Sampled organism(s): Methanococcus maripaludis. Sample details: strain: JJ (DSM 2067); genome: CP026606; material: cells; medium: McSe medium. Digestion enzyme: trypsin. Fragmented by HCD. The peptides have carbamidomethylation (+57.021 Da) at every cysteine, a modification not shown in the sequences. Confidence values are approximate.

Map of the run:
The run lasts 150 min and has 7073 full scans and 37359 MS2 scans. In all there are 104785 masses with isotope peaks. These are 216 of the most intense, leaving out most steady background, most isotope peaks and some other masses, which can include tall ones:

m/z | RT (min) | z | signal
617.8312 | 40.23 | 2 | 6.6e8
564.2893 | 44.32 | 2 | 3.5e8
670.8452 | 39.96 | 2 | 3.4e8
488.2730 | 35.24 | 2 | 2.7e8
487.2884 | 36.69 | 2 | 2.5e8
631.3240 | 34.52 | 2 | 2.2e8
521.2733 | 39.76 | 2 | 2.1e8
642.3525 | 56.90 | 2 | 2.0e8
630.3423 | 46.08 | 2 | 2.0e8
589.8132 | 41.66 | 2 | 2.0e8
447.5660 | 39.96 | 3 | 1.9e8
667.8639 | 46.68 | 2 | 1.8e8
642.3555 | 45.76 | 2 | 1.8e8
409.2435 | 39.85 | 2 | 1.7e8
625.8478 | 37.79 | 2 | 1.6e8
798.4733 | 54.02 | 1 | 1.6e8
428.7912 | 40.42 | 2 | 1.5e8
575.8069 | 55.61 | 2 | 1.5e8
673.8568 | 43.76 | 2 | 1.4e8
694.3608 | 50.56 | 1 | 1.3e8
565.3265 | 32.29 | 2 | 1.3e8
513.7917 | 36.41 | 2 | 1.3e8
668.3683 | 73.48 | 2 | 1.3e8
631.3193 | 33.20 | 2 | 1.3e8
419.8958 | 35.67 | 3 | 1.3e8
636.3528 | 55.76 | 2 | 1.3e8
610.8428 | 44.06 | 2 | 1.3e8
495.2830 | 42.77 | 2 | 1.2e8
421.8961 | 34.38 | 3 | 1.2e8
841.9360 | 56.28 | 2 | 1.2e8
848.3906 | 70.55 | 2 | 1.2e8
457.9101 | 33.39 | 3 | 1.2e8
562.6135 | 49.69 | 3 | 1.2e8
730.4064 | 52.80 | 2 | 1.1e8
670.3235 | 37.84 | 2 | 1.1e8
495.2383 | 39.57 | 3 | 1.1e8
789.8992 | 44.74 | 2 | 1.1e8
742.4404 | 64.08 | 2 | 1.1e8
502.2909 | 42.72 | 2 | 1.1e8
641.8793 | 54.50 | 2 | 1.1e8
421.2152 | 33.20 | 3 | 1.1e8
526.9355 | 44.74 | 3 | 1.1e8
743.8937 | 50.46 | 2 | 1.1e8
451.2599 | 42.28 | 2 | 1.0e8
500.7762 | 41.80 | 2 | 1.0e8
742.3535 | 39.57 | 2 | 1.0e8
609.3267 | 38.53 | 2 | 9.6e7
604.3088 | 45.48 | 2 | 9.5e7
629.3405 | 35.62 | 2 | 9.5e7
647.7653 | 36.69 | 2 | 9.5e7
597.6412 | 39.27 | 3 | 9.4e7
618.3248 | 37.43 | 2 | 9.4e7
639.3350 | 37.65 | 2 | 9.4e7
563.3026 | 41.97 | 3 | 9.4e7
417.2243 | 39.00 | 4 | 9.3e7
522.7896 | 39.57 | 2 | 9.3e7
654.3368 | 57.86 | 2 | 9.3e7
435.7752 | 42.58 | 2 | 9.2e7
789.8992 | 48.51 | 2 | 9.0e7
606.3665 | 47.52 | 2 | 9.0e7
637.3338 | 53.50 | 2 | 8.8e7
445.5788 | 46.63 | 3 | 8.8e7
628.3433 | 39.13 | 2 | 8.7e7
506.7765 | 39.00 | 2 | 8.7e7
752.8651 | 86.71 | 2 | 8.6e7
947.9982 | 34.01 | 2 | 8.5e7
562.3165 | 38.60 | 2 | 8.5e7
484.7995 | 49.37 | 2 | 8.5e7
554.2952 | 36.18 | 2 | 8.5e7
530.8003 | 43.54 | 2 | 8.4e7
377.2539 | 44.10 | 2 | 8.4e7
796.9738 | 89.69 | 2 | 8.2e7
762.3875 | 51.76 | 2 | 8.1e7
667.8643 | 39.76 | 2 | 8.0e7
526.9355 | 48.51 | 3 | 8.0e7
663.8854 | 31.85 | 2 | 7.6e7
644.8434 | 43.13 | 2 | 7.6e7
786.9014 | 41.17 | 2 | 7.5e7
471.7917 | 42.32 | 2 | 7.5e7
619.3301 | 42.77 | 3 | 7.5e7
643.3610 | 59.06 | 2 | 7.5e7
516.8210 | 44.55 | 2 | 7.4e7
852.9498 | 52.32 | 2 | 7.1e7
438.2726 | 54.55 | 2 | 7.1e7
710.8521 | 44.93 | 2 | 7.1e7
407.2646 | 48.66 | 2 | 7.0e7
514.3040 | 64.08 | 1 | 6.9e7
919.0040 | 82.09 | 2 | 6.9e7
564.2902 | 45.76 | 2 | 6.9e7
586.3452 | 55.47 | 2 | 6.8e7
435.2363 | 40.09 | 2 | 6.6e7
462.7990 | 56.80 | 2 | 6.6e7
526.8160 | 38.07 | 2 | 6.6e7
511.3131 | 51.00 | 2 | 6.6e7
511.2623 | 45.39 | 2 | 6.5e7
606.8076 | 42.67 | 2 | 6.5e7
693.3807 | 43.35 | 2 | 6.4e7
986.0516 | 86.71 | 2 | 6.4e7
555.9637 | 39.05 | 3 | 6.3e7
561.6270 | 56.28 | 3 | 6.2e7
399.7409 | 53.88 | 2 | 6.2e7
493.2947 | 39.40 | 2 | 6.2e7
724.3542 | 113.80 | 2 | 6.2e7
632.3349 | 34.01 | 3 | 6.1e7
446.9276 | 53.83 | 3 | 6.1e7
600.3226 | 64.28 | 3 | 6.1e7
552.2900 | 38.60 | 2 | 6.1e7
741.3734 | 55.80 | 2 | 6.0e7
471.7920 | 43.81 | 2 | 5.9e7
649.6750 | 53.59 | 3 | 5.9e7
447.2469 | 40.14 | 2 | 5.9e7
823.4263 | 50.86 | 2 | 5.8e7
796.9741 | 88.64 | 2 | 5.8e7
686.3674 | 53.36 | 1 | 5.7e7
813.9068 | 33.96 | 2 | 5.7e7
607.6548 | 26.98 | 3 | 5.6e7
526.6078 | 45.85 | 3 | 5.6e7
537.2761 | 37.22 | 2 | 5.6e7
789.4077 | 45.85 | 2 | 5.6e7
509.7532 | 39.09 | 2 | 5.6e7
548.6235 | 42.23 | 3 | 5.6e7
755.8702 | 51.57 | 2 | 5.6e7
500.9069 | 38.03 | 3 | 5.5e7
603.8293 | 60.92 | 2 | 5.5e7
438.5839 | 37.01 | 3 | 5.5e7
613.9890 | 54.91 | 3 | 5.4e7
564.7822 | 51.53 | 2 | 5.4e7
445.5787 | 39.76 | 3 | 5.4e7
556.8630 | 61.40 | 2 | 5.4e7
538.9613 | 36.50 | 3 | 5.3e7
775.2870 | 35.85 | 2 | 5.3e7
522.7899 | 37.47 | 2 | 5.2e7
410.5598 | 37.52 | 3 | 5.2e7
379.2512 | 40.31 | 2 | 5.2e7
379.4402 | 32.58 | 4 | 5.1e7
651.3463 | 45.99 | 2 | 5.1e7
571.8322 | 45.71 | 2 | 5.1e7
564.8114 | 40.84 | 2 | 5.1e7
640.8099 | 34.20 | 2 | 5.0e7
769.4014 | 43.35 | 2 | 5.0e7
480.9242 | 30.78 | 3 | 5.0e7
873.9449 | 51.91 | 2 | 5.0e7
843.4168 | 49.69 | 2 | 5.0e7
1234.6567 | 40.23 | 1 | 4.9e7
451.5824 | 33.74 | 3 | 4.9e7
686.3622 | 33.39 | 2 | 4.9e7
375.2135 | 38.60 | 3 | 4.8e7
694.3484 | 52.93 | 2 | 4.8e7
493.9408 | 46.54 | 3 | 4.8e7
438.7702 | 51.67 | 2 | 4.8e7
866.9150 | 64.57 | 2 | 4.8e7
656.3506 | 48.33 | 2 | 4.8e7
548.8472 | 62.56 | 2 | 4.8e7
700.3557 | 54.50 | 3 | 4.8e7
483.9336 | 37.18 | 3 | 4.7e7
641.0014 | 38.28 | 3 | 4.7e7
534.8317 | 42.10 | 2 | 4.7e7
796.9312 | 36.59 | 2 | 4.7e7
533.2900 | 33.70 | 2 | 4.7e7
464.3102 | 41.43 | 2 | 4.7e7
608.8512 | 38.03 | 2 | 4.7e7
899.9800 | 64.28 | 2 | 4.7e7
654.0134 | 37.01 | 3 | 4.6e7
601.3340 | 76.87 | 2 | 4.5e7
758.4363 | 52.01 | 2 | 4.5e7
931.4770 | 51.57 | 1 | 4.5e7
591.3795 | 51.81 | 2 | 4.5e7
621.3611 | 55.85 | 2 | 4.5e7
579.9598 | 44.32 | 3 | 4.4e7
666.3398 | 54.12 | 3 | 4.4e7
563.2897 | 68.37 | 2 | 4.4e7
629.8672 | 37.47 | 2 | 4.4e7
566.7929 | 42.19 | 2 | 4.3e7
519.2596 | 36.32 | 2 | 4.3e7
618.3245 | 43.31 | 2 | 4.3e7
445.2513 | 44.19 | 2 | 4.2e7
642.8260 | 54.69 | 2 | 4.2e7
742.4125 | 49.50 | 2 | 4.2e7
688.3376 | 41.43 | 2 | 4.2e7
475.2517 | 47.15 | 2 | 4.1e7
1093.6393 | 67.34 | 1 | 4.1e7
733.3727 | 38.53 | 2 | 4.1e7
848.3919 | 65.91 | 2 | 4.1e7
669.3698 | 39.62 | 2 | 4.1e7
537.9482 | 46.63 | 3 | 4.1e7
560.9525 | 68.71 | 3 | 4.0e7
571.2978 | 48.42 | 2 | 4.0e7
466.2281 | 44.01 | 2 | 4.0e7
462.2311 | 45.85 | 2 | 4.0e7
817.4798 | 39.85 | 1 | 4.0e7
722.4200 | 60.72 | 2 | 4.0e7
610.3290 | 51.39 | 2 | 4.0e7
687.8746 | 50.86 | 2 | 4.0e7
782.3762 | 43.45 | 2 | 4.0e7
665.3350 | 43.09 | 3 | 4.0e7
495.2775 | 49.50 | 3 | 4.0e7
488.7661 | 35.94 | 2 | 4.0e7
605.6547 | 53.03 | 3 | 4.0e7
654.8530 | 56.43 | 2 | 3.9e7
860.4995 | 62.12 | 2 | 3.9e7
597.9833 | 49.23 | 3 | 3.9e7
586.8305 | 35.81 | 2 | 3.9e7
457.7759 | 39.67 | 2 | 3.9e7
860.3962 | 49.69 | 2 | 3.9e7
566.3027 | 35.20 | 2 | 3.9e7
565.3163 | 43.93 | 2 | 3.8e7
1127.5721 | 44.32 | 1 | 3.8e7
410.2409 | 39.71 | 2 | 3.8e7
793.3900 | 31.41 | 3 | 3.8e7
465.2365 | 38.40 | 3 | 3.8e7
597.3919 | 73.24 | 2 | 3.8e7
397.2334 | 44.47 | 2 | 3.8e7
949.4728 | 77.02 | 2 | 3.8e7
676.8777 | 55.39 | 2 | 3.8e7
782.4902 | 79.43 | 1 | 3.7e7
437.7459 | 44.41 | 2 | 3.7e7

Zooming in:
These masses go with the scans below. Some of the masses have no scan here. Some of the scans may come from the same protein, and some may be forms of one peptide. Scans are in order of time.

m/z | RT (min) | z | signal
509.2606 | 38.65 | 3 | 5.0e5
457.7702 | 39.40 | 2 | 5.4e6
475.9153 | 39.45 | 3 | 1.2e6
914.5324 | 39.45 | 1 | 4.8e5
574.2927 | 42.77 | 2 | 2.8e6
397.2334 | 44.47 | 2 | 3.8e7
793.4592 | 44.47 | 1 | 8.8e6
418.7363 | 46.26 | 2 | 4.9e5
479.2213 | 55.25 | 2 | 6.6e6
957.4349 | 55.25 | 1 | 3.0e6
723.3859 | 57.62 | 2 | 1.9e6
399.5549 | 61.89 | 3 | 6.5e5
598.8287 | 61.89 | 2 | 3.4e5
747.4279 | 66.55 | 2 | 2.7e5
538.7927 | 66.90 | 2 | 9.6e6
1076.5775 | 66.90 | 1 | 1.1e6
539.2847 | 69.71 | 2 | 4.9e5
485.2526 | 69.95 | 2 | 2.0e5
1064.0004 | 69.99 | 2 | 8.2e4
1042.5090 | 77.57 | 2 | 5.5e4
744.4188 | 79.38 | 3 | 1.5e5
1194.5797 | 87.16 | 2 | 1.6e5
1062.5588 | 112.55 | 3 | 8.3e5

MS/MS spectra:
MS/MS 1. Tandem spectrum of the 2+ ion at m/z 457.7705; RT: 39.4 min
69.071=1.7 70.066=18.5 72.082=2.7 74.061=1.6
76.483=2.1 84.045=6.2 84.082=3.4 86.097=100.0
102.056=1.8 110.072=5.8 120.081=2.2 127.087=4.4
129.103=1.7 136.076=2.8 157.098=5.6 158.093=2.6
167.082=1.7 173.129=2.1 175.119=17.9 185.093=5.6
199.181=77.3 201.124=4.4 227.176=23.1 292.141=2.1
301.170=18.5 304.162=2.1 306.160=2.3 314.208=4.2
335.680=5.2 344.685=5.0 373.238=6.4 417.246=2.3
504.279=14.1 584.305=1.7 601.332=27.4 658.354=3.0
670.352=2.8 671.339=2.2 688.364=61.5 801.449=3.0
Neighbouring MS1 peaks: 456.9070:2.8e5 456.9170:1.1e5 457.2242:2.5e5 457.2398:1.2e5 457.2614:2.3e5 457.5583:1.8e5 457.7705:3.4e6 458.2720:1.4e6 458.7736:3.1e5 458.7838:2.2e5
Annotation: imm(L/I) = 86.097; a2 = 199.181; y6 = 688.364; y5 = 601.332; b2 = 227.176; imm(P) = 70.066; y5²⁺ = 301.170; y1 = 175.119; y4 = 504.279; imm(E-H2O) = 84.045; int. SP = 185.093; int. SP-CO = 157.098; y6-H2O²⁺ = 335.680; y6²⁺ = 344.685; int. IS = 201.124; b3 = 314.208; y7 = 801.449; y6-H2O = 670.352; y1-NH3 = 158.093; y3 = 417.246; y6-NH3 = 671.339; int. IS-CO = 173.129; y2 = 304.162; imm(E) = 102.056; y5-NH3 = 584.305; int. SP-H2O = 167.082
Potential peptides:
1. LISPSIER (very strong)
From: 30S ribosomal protein S1 (rpsA, A0A2L1CCN8)

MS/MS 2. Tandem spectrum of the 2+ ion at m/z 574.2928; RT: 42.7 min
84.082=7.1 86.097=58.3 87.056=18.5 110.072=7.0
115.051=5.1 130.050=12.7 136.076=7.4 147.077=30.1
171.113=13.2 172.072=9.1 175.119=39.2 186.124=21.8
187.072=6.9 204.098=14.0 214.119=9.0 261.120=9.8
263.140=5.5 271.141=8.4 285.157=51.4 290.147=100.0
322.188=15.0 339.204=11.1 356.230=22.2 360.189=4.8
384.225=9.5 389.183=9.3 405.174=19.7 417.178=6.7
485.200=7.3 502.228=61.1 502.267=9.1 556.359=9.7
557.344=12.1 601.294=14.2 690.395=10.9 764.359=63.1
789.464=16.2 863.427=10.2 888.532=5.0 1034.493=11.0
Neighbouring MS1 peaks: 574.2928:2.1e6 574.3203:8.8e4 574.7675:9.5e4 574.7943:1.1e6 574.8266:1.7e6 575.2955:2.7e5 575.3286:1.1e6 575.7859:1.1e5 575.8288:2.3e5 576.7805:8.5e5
Annotation: y2 = 290.147; y6 = 764.359; y4 = 502.228; imm(L/I) = 86.097; b3 = 285.157; y1 = 175.119; a4 = 356.230; int. NV-CO = 186.124; y3 = 405.174; imm(N) = 87.056; y5 = 601.294; b2 = 171.113; y9 = 1034.493; y7 = 863.427; b4 = 384.225; int. GN = 172.072; int. NV = 214.119; int. GNV = 271.141; imm(Y) = 136.076; y4-NH3 = 485.200; int. VY = 263.140
Potential peptides:
1. IGNVYVPN[Deamidated]DR (very strong)
From: Probable deoxyhypusine synthase (dys, A0A7J9S195)

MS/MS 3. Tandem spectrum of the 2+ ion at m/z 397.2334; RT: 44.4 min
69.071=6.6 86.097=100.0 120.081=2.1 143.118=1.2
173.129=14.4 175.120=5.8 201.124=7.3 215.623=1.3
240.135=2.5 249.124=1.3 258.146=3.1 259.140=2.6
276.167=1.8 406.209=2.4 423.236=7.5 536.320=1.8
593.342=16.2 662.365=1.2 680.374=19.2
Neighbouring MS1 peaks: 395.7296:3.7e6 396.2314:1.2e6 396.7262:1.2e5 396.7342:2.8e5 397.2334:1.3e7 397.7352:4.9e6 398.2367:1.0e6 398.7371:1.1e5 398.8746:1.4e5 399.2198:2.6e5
Annotation: imm(L/I) = 86.097; y6 = 680.374; y5 = 593.342; a2 = 173.129; y3 = 423.236; b2 = 201.124; y1 = 175.120; b3 = 258.146; y2-NH3 = 259.140; b3-H2O = 240.135; y3-NH3 = 406.209; imm(F) = 120.081; y4 = 536.320; y2 = 276.167; int. FT = 249.124; y6-H2O = 662.365
Potential peptides:
1. ISGLFTR (very strong)
From: Acetolactate synthase small subunit (ilvH, A0A2L1CA46)

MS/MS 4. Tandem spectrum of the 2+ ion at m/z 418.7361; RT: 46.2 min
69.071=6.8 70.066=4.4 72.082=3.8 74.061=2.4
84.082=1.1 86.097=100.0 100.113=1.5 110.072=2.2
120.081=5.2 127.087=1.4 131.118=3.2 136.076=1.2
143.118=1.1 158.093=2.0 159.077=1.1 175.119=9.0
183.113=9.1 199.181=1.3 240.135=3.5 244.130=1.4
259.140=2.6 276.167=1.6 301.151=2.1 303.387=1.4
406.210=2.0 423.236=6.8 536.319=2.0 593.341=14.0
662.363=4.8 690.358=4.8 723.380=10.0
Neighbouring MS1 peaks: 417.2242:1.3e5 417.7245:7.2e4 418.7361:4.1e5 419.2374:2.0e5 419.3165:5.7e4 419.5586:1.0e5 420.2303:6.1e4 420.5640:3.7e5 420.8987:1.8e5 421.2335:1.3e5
Annotation: imm(L/I) = 86.097; y5 = 593.341; y1 = 175.119; y3 = 423.236; imm(F) = 120.081; y2-NH3 = 259.140; imm(T) = 74.061; b3 = 301.151; y4 = 536.319; y1-NH3 = 158.093; y3-NH3 = 406.210; y2 = 276.167; b2 = 244.130
Potential peptides:
1. [Carbamyl]-ISGLFTR (weak)
From: Acetolactate synthase small subunit (ilvH, A0A2L1CA46), if the peptide is right

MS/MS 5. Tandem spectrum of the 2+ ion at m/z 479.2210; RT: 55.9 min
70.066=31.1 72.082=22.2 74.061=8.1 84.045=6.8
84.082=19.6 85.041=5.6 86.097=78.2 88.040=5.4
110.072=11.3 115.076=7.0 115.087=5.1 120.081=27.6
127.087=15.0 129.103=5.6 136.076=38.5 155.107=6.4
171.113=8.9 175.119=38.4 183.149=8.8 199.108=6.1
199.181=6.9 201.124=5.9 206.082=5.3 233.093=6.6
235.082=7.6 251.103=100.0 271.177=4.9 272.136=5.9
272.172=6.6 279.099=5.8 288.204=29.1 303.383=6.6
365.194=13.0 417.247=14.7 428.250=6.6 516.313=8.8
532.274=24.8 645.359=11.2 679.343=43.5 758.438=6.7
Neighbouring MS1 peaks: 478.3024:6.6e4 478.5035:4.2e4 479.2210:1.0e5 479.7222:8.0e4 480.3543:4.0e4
Annotation: a2 = 251.103; imm(L/I) = 86.097; y5 = 679.343; imm(Y) = 136.076; y1 = 175.119; y2 = 288.204; imm(F) = 120.081; y4 = 532.274; y3 = 417.247; imm(E-H2O) = 84.045; b2 = 279.099; a1 = 88.040; y2-NH3 = 271.177
Potential peptides:
1. DYFDEIR (very strong)
From: Pyruvate carboxylase subunit B (HNP85_001783, A0A7J9NLX8)

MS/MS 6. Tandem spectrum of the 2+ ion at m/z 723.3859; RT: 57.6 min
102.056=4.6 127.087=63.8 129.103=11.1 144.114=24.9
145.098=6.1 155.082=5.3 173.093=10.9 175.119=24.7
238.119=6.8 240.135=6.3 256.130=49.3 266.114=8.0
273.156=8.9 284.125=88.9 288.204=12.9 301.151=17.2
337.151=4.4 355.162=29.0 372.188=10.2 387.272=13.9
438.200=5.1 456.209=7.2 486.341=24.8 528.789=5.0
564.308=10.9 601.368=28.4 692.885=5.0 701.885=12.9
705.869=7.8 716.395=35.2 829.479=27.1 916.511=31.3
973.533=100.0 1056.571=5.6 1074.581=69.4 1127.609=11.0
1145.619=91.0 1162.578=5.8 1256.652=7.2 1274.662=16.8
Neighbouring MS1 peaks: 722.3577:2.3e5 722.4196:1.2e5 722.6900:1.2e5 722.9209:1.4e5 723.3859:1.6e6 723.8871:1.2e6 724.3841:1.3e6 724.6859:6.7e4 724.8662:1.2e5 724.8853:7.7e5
Annotation: y9 = 973.533; y11 = 1145.619; b2-NH3 = 284.125; y10 = 1074.581; y6 = 716.395; y8 = 916.511; b3-NH3 = 355.162; y5 = 601.368; y7 = 829.479; a1 = 144.114; y4 = 486.341; y1 = 175.119; b2 = 301.151; y12 = 1274.662; y3 = 387.272; y2 = 288.204; y11-H2O = 1127.609; y11-H2O²⁺ = 564.308; int. AT = 173.093; b3 = 372.188; a2 = 273.156; y12-H2O = 1256.652; b4-NH3 = 456.209; int. AT-CO = 145.098; y10-H2O = 1056.571; int. AT-H2O = 155.082; y10-H2O²⁺ = 528.789; imm(E) = 102.056
Potential peptides:
1. K[Carbamyl]EATGSLDDVVLR (moderate)
2. [Carbamyl]-KEATGSLDDVVLR (very weak)
The peaks do not settle the modification site.
From: 30S ribosomal protein S1 (rpsA, A0A2L1CCN8)

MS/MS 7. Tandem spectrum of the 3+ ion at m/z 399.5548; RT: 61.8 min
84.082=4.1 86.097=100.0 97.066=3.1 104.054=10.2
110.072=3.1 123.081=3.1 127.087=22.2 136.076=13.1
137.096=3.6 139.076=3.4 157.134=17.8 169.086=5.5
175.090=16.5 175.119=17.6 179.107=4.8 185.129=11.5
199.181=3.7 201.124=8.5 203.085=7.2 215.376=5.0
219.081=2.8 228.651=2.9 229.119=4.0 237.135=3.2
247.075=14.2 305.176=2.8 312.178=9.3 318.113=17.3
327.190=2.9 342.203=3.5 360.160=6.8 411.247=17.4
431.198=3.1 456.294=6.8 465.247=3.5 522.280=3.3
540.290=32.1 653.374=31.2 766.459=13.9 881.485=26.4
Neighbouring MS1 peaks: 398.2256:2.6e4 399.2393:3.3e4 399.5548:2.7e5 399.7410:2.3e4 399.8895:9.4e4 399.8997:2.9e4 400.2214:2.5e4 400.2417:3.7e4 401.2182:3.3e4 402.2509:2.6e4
Annotation: imm(L/I) = 86.097; y4 = 540.290; y5 = 653.374; y7 = 881.485; a2 = 157.134; y1 = 175.119; y3 = 411.247; int. AMD = 318.113; int. AM-CO = 175.090; int. MD = 247.075; y6 = 766.459; b2 = 185.129; imm(M) = 104.054; y2 = 312.178; int. DL-CO = 201.124; int. AM = 203.085; int. MDL = 360.160; int. DL = 229.119; int. DLL = 342.203; y4-H2O = 522.280; int. VH = 237.135; imm(H) = 110.072; b4 = 431.198; y5²⁺ = 327.190; int. MD-CO = 219.081
Potential peptides:
1. IAMDLLEVHR (moderate)
2. MALDLLEVHR (very weak)
Another sequence also explains some of the peaks.
From: Thiamine biosynthesis protein ThiF (MMJJ_16020, A0A2L1CCC8), if the peptide is right

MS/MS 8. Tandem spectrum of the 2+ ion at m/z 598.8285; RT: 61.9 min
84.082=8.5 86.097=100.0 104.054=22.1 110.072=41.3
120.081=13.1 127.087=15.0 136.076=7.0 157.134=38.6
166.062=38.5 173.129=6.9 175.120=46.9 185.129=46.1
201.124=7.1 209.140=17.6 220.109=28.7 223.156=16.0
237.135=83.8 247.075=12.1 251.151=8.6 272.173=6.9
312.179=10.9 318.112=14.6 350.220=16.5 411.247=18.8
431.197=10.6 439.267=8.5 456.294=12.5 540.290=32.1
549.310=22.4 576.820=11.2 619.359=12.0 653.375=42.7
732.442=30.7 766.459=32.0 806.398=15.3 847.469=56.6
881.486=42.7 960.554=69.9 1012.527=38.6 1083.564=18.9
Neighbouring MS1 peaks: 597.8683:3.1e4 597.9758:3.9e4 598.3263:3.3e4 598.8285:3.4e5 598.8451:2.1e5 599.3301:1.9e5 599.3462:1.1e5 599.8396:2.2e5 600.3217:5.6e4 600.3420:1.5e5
Annotation: imm(L/I) = 86.097; y1 = 175.120; b2 = 185.129; y5 = 653.375; y7 = 881.486; imm(H) = 110.072; a2 = 157.134; y8 = 1012.527; y4 = 540.290; y6 = 766.459; imm(M) = 104.054; y9 = 1083.564; y3 = 411.247; int. AMD = 318.112; int. MD = 247.075; y2 = 312.179; b4 = 431.197
Potential peptides:
1. IAMDLLEVHR (very strong)
From: Thiamine biosynthesis protein ThiF (MMJJ_16020, A0A2L1CCC8)
Probably co-isolated: VHIDLYPIAR, 2+, precursor 598.85. Ions: b2 = 237.135; b3 = 350.220; y4 = 456.294; y5 = 619.359; y6 = 732.442; y7 = 847.469; y8 = 960.554

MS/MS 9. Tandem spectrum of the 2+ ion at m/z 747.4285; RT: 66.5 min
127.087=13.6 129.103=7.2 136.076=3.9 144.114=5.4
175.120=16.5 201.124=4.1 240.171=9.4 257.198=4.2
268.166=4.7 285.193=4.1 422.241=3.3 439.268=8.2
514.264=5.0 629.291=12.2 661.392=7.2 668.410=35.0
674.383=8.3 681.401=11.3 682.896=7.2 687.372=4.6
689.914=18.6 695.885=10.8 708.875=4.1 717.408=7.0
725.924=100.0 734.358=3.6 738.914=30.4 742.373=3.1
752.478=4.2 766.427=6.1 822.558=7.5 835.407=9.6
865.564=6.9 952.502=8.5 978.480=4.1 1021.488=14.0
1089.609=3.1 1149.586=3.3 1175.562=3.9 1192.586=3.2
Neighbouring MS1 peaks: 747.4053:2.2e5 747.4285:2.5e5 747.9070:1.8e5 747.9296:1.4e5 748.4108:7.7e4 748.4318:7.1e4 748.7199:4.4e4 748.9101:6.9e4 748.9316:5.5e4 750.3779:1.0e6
Annotation: precursor-NH3²⁺ = 738.914; y11²⁺ = 689.914; y1 = 175.120; b5 = 629.291; y11-NH3²⁺ = 681.401; y7 = 865.564; b4 = 514.264; y6 = 752.478; a2 = 201.124; b6 = 742.373
Potential peptides:
1. DLREDLPK[Carbamyl]PVLR (weak)
From: 30S ribosomal protein S1 (rpsA, A0A2L1CCN8), if the peptide is right

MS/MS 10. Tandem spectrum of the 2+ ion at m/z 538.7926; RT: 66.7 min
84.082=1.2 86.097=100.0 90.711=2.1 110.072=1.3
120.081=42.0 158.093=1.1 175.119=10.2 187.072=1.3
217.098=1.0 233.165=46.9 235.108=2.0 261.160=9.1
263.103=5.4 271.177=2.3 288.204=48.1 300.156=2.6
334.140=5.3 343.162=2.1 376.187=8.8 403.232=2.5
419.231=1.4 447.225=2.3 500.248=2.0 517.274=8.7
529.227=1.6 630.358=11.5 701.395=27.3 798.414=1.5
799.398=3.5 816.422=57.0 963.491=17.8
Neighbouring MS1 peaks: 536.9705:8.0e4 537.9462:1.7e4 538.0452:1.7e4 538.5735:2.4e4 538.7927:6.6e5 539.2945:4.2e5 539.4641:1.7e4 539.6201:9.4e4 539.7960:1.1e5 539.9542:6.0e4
Annotation: imm(L/I) = 86.097; y7 = 816.422; y2 = 288.204; a2 = 233.165; imm(F) = 120.081; y6 = 701.395; y8 = 963.491; y5 = 630.358; y1 = 175.119; b2 = 261.160; b3 = 376.187; y4 = 517.274; int. FD = 263.103; int. FDA = 334.140; y7-NH3 = 799.398; int. DAL = 300.156; y3 = 403.232; b4 = 447.225; y2-NH3 = 271.177; int. LND = 343.162; int. FD-CO = 235.108; y4-NH3 = 500.248; y7-H2O = 798.414; a4 = 419.231; int. DA = 187.072; y1-NH3 = 158.093
Potential peptides:
1. IFDALNDIR (very strong)
From: Pyruvate carboxylase subunit B (HNP85_001783, A0A7J9NLX8)

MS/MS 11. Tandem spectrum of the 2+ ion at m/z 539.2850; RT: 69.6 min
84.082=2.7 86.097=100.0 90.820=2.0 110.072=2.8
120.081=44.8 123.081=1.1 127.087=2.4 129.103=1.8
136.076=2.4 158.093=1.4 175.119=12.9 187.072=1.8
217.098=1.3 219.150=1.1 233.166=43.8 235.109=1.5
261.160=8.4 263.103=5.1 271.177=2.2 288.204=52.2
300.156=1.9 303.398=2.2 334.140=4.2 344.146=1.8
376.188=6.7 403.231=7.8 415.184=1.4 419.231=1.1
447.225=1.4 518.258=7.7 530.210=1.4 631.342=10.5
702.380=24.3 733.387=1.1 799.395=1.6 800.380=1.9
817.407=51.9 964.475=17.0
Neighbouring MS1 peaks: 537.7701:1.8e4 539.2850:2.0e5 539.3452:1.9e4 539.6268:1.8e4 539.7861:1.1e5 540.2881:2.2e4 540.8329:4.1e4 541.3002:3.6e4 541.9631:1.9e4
Compared with scan 10, the neutral mass is about 0.98 Da heavier. Recurring here: that scan's b2, b3, b4, y1, y2 and y3. Shifted by that mass: scan 10's y4 to 518.258, y5 to 631.342, y6 to 702.380, y7 to 817.407, y8 to 964.475.
Annotation: imm(L/I) = 86.097; y2 = 288.204; y7 = 817.407; imm(F) = 120.081; a2 = 233.166; y6 = 702.380; y8 = 964.475; y1 = 175.119; y5 = 631.342; b2 = 261.160; y3 = 403.231; y4 = 518.258; b3 = 376.188; int. FD = 263.103; int. FDA = 334.140; y2-NH3 = 271.177; y7-NH3 = 800.380; int. DAL = 300.156; int. DA = 187.072; int. LN[Deamidated]D = 344.146; y7-H2O = 799.395; int. FD-CO = 235.109; y1-NH3 = 158.093; b4 = 447.225; int. DALN[Deamidated] = 415.184; a4 = 419.231
Potential peptides:
1. IFDALN[Deamidated]DIR (very strong)
From: Pyruvate carboxylase subunit B (HNP85_001783, A0A7J9NLX8)

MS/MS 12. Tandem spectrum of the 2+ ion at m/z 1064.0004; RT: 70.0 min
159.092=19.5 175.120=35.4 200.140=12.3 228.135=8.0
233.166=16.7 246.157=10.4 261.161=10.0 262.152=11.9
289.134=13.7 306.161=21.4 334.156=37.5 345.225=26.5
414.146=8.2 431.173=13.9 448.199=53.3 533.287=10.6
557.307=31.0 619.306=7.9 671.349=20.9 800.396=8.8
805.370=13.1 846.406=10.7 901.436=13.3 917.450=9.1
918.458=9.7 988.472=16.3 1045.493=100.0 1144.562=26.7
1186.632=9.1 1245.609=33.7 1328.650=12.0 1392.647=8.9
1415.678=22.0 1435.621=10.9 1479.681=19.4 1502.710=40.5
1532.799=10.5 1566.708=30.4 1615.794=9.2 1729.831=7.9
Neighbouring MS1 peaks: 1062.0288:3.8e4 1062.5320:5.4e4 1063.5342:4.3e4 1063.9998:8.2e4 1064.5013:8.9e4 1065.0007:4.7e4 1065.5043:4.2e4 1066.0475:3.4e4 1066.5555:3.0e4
Annotation: y10 = 1045.493; b3 = 448.199; y15-CH4SO = 1502.710; b2 = 334.156; y1 = 175.120; y12 = 1245.609; y5 = 557.307; y15 = 1566.708; y11 = 1144.562; y3 = 345.225; y14-CH4SO = 1415.678; a2 = 306.161; y6 = 671.349; imm(W) = 159.092; y14 = 1479.681; y9 = 988.472; b3-NH3 = 431.173; y8 = 901.436; int. NI-CO = 200.140; y13-CH4SO = 1328.650; y2 = 246.157; y16-CH4SO = 1615.794; y13 = 1392.647; y7 = 800.396; int. NI = 228.135; y17-CH4SO = 1729.831
Potential peptides:
1. WFNISSM[Oxidation]TVGSTENPDVAR (very strong)
From: Acetolactate synthase small subunit (ilvH, A0A2L1CA46)

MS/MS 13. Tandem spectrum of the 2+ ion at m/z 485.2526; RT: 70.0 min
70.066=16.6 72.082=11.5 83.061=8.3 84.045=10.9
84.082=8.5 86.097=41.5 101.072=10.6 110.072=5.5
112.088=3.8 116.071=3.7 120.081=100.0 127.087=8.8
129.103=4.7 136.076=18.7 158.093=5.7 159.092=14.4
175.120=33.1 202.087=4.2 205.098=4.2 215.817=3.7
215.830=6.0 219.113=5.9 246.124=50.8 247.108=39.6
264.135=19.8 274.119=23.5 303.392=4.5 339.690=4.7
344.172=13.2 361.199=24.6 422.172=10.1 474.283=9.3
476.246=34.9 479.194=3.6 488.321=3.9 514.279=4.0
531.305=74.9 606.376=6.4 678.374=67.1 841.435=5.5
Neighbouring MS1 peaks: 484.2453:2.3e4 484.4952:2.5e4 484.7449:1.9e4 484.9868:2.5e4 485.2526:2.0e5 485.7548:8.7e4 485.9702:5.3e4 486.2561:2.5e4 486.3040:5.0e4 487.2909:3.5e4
Annotation: imm(F) = 120.081; y4 = 531.305; y5 = 678.374; imm(L/I) = 86.097; precursor-H2O²⁺ = 476.246; y1 = 175.120; y2 = 361.199; b2-H2O = 274.119; a2 = 264.135; imm(Y) = 136.076; imm(W) = 159.092; y2-NH3 = 344.172; imm(Q-NH3) = 84.045; a1 = 101.072; b3-NH3 = 422.172; y3 = 474.283; y1-NH3 = 158.093; y6 = 841.435; y5²⁺ = 339.690; int. FG = 205.098; y4-NH3 = 514.279; imm(R-NH3) = 112.088; b4-NH3 = 479.194
Potential peptides:
1. QYFGLWR (very strong)
From: Replication factor C large subunit (rfcL, Q6M0E9)

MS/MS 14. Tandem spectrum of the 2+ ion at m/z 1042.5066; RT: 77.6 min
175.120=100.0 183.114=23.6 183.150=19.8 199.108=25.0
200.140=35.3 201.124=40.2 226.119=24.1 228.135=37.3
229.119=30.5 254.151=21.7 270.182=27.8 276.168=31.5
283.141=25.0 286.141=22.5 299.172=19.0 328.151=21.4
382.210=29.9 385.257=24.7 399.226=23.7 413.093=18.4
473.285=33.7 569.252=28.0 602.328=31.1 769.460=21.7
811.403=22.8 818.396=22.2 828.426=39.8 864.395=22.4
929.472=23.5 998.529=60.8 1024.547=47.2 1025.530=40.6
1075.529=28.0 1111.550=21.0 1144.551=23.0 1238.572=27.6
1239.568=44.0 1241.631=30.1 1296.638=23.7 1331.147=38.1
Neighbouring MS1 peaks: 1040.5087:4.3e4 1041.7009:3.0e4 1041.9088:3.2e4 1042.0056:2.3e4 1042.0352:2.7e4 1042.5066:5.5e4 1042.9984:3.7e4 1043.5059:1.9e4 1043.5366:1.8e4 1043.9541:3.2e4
Annotation: -
Potential peptides: none found

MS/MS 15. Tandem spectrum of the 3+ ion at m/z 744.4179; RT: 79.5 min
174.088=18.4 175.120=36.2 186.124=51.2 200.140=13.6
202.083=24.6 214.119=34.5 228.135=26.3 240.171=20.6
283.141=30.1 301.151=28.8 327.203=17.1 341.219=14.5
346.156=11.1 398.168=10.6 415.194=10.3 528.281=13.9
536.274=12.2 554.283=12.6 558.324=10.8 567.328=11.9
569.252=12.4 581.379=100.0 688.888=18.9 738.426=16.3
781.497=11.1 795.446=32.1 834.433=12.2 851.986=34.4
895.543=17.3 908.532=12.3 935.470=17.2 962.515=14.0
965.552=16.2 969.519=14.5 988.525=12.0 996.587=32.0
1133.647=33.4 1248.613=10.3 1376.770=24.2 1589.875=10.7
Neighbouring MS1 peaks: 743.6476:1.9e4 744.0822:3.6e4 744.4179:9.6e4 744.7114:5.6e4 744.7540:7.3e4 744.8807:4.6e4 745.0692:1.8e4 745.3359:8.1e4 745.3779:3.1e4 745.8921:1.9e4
Annotation: y5 = 581.379; int. VN-CO = 186.124; y1 = 175.120; int. VN = 214.119; y16²⁺ = 851.986; y10 = 1133.647; y15²⁺ = 795.446; y9 = 996.587; b3-H2O = 283.141; b3 = 301.151; int. NL = 228.135; b2 = 202.083; y13 = 1376.770; y13²⁺ = 688.888; a2 = 174.088; y8 = 895.543; int. VNL = 327.203; y14²⁺ = 738.426; y18²⁺ = 965.552; int. NLI = 341.219; b5 = 528.281; int. NL-CO = 200.140; y17²⁺ = 908.532; y10²⁺ = 567.328; y7 = 781.497; y10-H2O²⁺ = 558.324; y15 = 1589.875; b4-NH3 = 398.168; b4 = 415.194
Potential peptides:
1. NSVNLINVGSVHTNSIPPVLR at M+1 (very strong)
From: Replication factor C large subunit (rfcL, Q6M0E9)

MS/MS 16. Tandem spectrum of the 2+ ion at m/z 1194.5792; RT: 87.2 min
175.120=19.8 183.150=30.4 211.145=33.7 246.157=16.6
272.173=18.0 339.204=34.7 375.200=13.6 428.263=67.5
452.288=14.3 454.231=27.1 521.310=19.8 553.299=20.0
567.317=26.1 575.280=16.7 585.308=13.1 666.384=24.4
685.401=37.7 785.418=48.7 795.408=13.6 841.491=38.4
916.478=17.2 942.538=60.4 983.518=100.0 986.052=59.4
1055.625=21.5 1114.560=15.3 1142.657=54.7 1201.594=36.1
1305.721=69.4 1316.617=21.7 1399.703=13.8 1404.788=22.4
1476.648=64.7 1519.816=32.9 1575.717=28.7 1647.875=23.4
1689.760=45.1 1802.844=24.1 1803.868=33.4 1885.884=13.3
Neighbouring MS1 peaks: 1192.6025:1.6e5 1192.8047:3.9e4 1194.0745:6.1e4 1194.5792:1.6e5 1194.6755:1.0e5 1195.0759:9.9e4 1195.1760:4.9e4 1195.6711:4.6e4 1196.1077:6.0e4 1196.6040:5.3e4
Annotation: -
Potential peptides: no reliable match

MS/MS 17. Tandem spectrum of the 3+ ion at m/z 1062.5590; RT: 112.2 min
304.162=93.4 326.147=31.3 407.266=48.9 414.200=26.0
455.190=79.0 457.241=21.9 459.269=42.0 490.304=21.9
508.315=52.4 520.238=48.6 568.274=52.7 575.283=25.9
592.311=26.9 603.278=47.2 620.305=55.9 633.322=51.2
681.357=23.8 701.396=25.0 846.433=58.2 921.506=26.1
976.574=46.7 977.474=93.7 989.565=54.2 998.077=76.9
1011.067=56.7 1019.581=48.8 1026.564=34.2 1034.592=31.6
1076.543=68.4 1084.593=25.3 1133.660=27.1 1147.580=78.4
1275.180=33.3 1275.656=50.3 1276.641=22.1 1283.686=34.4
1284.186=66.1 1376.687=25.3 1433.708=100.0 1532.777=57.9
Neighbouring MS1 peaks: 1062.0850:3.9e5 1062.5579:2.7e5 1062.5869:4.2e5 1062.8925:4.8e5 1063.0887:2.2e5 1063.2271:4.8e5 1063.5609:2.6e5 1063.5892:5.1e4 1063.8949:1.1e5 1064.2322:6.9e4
Annotation: y13 = 1433.708; y8 = 977.474; y2 = 304.162; y10 = 1147.580; y9 = 1076.543; y24²⁺ M+1 = 1284.186; y7 = 846.433; y14 = 1532.777; b5 = 620.305; int. PPLVT = 508.315; y5 = 633.322; int. PPLV = 407.266; y4 = 520.238; b5-NH3 = 603.278; y24²⁺ = 1283.686; b9 = 1026.564; y24-NH3²⁺ = 1275.180; a5 = 592.311; int. PTSQ = 414.200; y12 = 1376.687; b4 = 457.241
Potential peptides:
1. K[Carbamyl]DLGYPPLVTPTSQIVGTQAVMNVLTDER (moderate)
2. [Carbamyl]-KDLGYPPLVTPTSQIVGTQAVMNVLTDER (very weak)
The peaks do not settle the modification site.
From: Pyruvate carboxylase subunit B (HNP85_001783, A0A7J9NLX8)

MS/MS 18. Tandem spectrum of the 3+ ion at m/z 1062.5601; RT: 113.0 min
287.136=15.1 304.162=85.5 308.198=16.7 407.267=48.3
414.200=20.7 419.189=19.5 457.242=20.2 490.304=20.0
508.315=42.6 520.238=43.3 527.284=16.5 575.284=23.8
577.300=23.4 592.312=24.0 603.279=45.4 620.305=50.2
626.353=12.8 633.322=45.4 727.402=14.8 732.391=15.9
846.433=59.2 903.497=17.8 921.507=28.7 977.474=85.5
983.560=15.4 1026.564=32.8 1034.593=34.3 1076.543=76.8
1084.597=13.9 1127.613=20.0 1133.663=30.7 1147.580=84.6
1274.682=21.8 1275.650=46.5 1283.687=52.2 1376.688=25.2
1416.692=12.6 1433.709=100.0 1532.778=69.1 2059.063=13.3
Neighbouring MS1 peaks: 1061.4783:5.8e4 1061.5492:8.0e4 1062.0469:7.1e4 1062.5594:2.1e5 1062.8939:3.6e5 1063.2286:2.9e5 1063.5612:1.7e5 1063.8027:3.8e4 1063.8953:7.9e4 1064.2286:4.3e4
Annotation: y13 = 1433.709; y2 = 304.162; y8 = 977.474; y10 = 1147.580; y9 = 1076.543; y14 = 1532.778; y7 = 846.433; y24²⁺ = 1283.687; b5 = 620.305; int. PPLV = 407.267; y11 = 1275.650; b5-NH3 = 603.279; y5 = 633.322; y4 = 520.238; int. PPLVT = 508.315; b9 = 1026.564; y12 = 1376.688; a5 = 592.312; y24-H2O²⁺ = 1274.682; int. PTSQ = 414.200; b4 = 457.242; b10 = 1127.613; y3 = 419.189; int. PPL = 308.198; int. PTSQI = 527.284; y6 = 732.391; b2 = 287.136; y19 = 2059.063; int. PTSQIV = 626.353; y13-NH3 = 1416.692
Potential peptides:
1. K[Carbamyl]DLGYPPLVTPTSQIVGTQAVMNVLTDER (strong)
From: Pyruvate carboxylase subunit B (HNP85_001783, A0A7J9NLX8)

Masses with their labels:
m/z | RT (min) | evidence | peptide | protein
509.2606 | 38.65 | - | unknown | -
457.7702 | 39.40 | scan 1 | LISPSIER | rpsA
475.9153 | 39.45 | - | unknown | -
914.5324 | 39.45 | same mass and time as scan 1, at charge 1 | LISPSIER | rpsA
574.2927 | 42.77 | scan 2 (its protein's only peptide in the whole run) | IGNVYVPN[Deamidated]DR | dys (rests on one peptide)
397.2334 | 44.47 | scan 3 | ISGLFTR | ilvH
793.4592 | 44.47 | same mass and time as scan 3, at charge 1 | ISGLFTR | ilvH
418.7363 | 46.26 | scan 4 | [Carbamyl]-ISGLFTR (only a guess) | ilvH, if the peptide is right
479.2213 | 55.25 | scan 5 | DYFDEIR | Pyruvate carboxylase subunit B (A0A7J9NLX8)
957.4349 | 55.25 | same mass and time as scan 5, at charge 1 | DYFDEIR | Pyruvate carboxylase subunit B (A0A7J9NLX8)
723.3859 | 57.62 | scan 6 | K[Carbamyl]EATGSLDDVVLR (site uncertain) | rpsA
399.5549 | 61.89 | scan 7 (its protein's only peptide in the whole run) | IAMDLLEVHR (uncertain) | Thiamine biosynthesis protein ThiF (A0A2L1CCC8), if the peptide is right (rests on one peptide)
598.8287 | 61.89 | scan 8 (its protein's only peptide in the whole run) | IAMDLLEVHR | Thiamine biosynthesis protein ThiF (A0A2L1CCC8) (rests on one peptide)
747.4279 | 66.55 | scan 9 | DLREDLPK[Carbamyl]PVLR (only a guess) | rpsA, if the peptide is right
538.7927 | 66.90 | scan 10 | IFDALNDIR | Pyruvate carboxylase subunit B (A0A7J9NLX8)
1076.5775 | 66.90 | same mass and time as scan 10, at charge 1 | IFDALNDIR | Pyruvate carboxylase subunit B (A0A7J9NLX8)
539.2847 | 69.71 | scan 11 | IFDALN[Deamidated]DIR | Pyruvate carboxylase subunit B (A0A7J9NLX8)
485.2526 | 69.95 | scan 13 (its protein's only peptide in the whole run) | QYFGLWR | rfcL (rests on one peptide)
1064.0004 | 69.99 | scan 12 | WFNISSM[Oxidation]TVGSTENPDVAR | ilvH
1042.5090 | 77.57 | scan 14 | unknown | -
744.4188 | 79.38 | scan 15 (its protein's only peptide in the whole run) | NSVNLINVGSVHTNSIPPVLR at M+1 | rfcL (rests on one peptide)
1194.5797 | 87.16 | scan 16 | unknown | -
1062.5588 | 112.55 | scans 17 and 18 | K[Carbamyl]DLGYPPLVTPTSQIVGTQAVMNVLTDER | Pyruvate carboxylase subunit B (A0A7J9NLX8)

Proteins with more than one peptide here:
- Scans 1 and 6: 2 peptides of 30S ribosomal protein S1 (rpsA, A0A2L1CCN8). These scans cover residues 39-51 and 272-279 of its 713 residues. Scan 9 may belong here too.
- Scans 3 and 12: 2 peptides of Acetolactate synthase small subunit (ilvH, A0A2L1CA46). These scans cover residues 24-30 and 32-50 of its 172 residues. Scan 4 may belong here too.
- Scans 5, 10, 11, 17 and 18: 3 peptides of Pyruvate carboxylase subunit B (HNP85_001783, A0A7J9NLX8). These scans cover residues 113-121, 266-272 and 328-356 of its 569 residues.
- Scans 13 and 15: 2 peptides of Replication factor C large subunit (rfcL, Q6M0E9). These scans cover residues 149-169 and 297-303 of its 486 residues.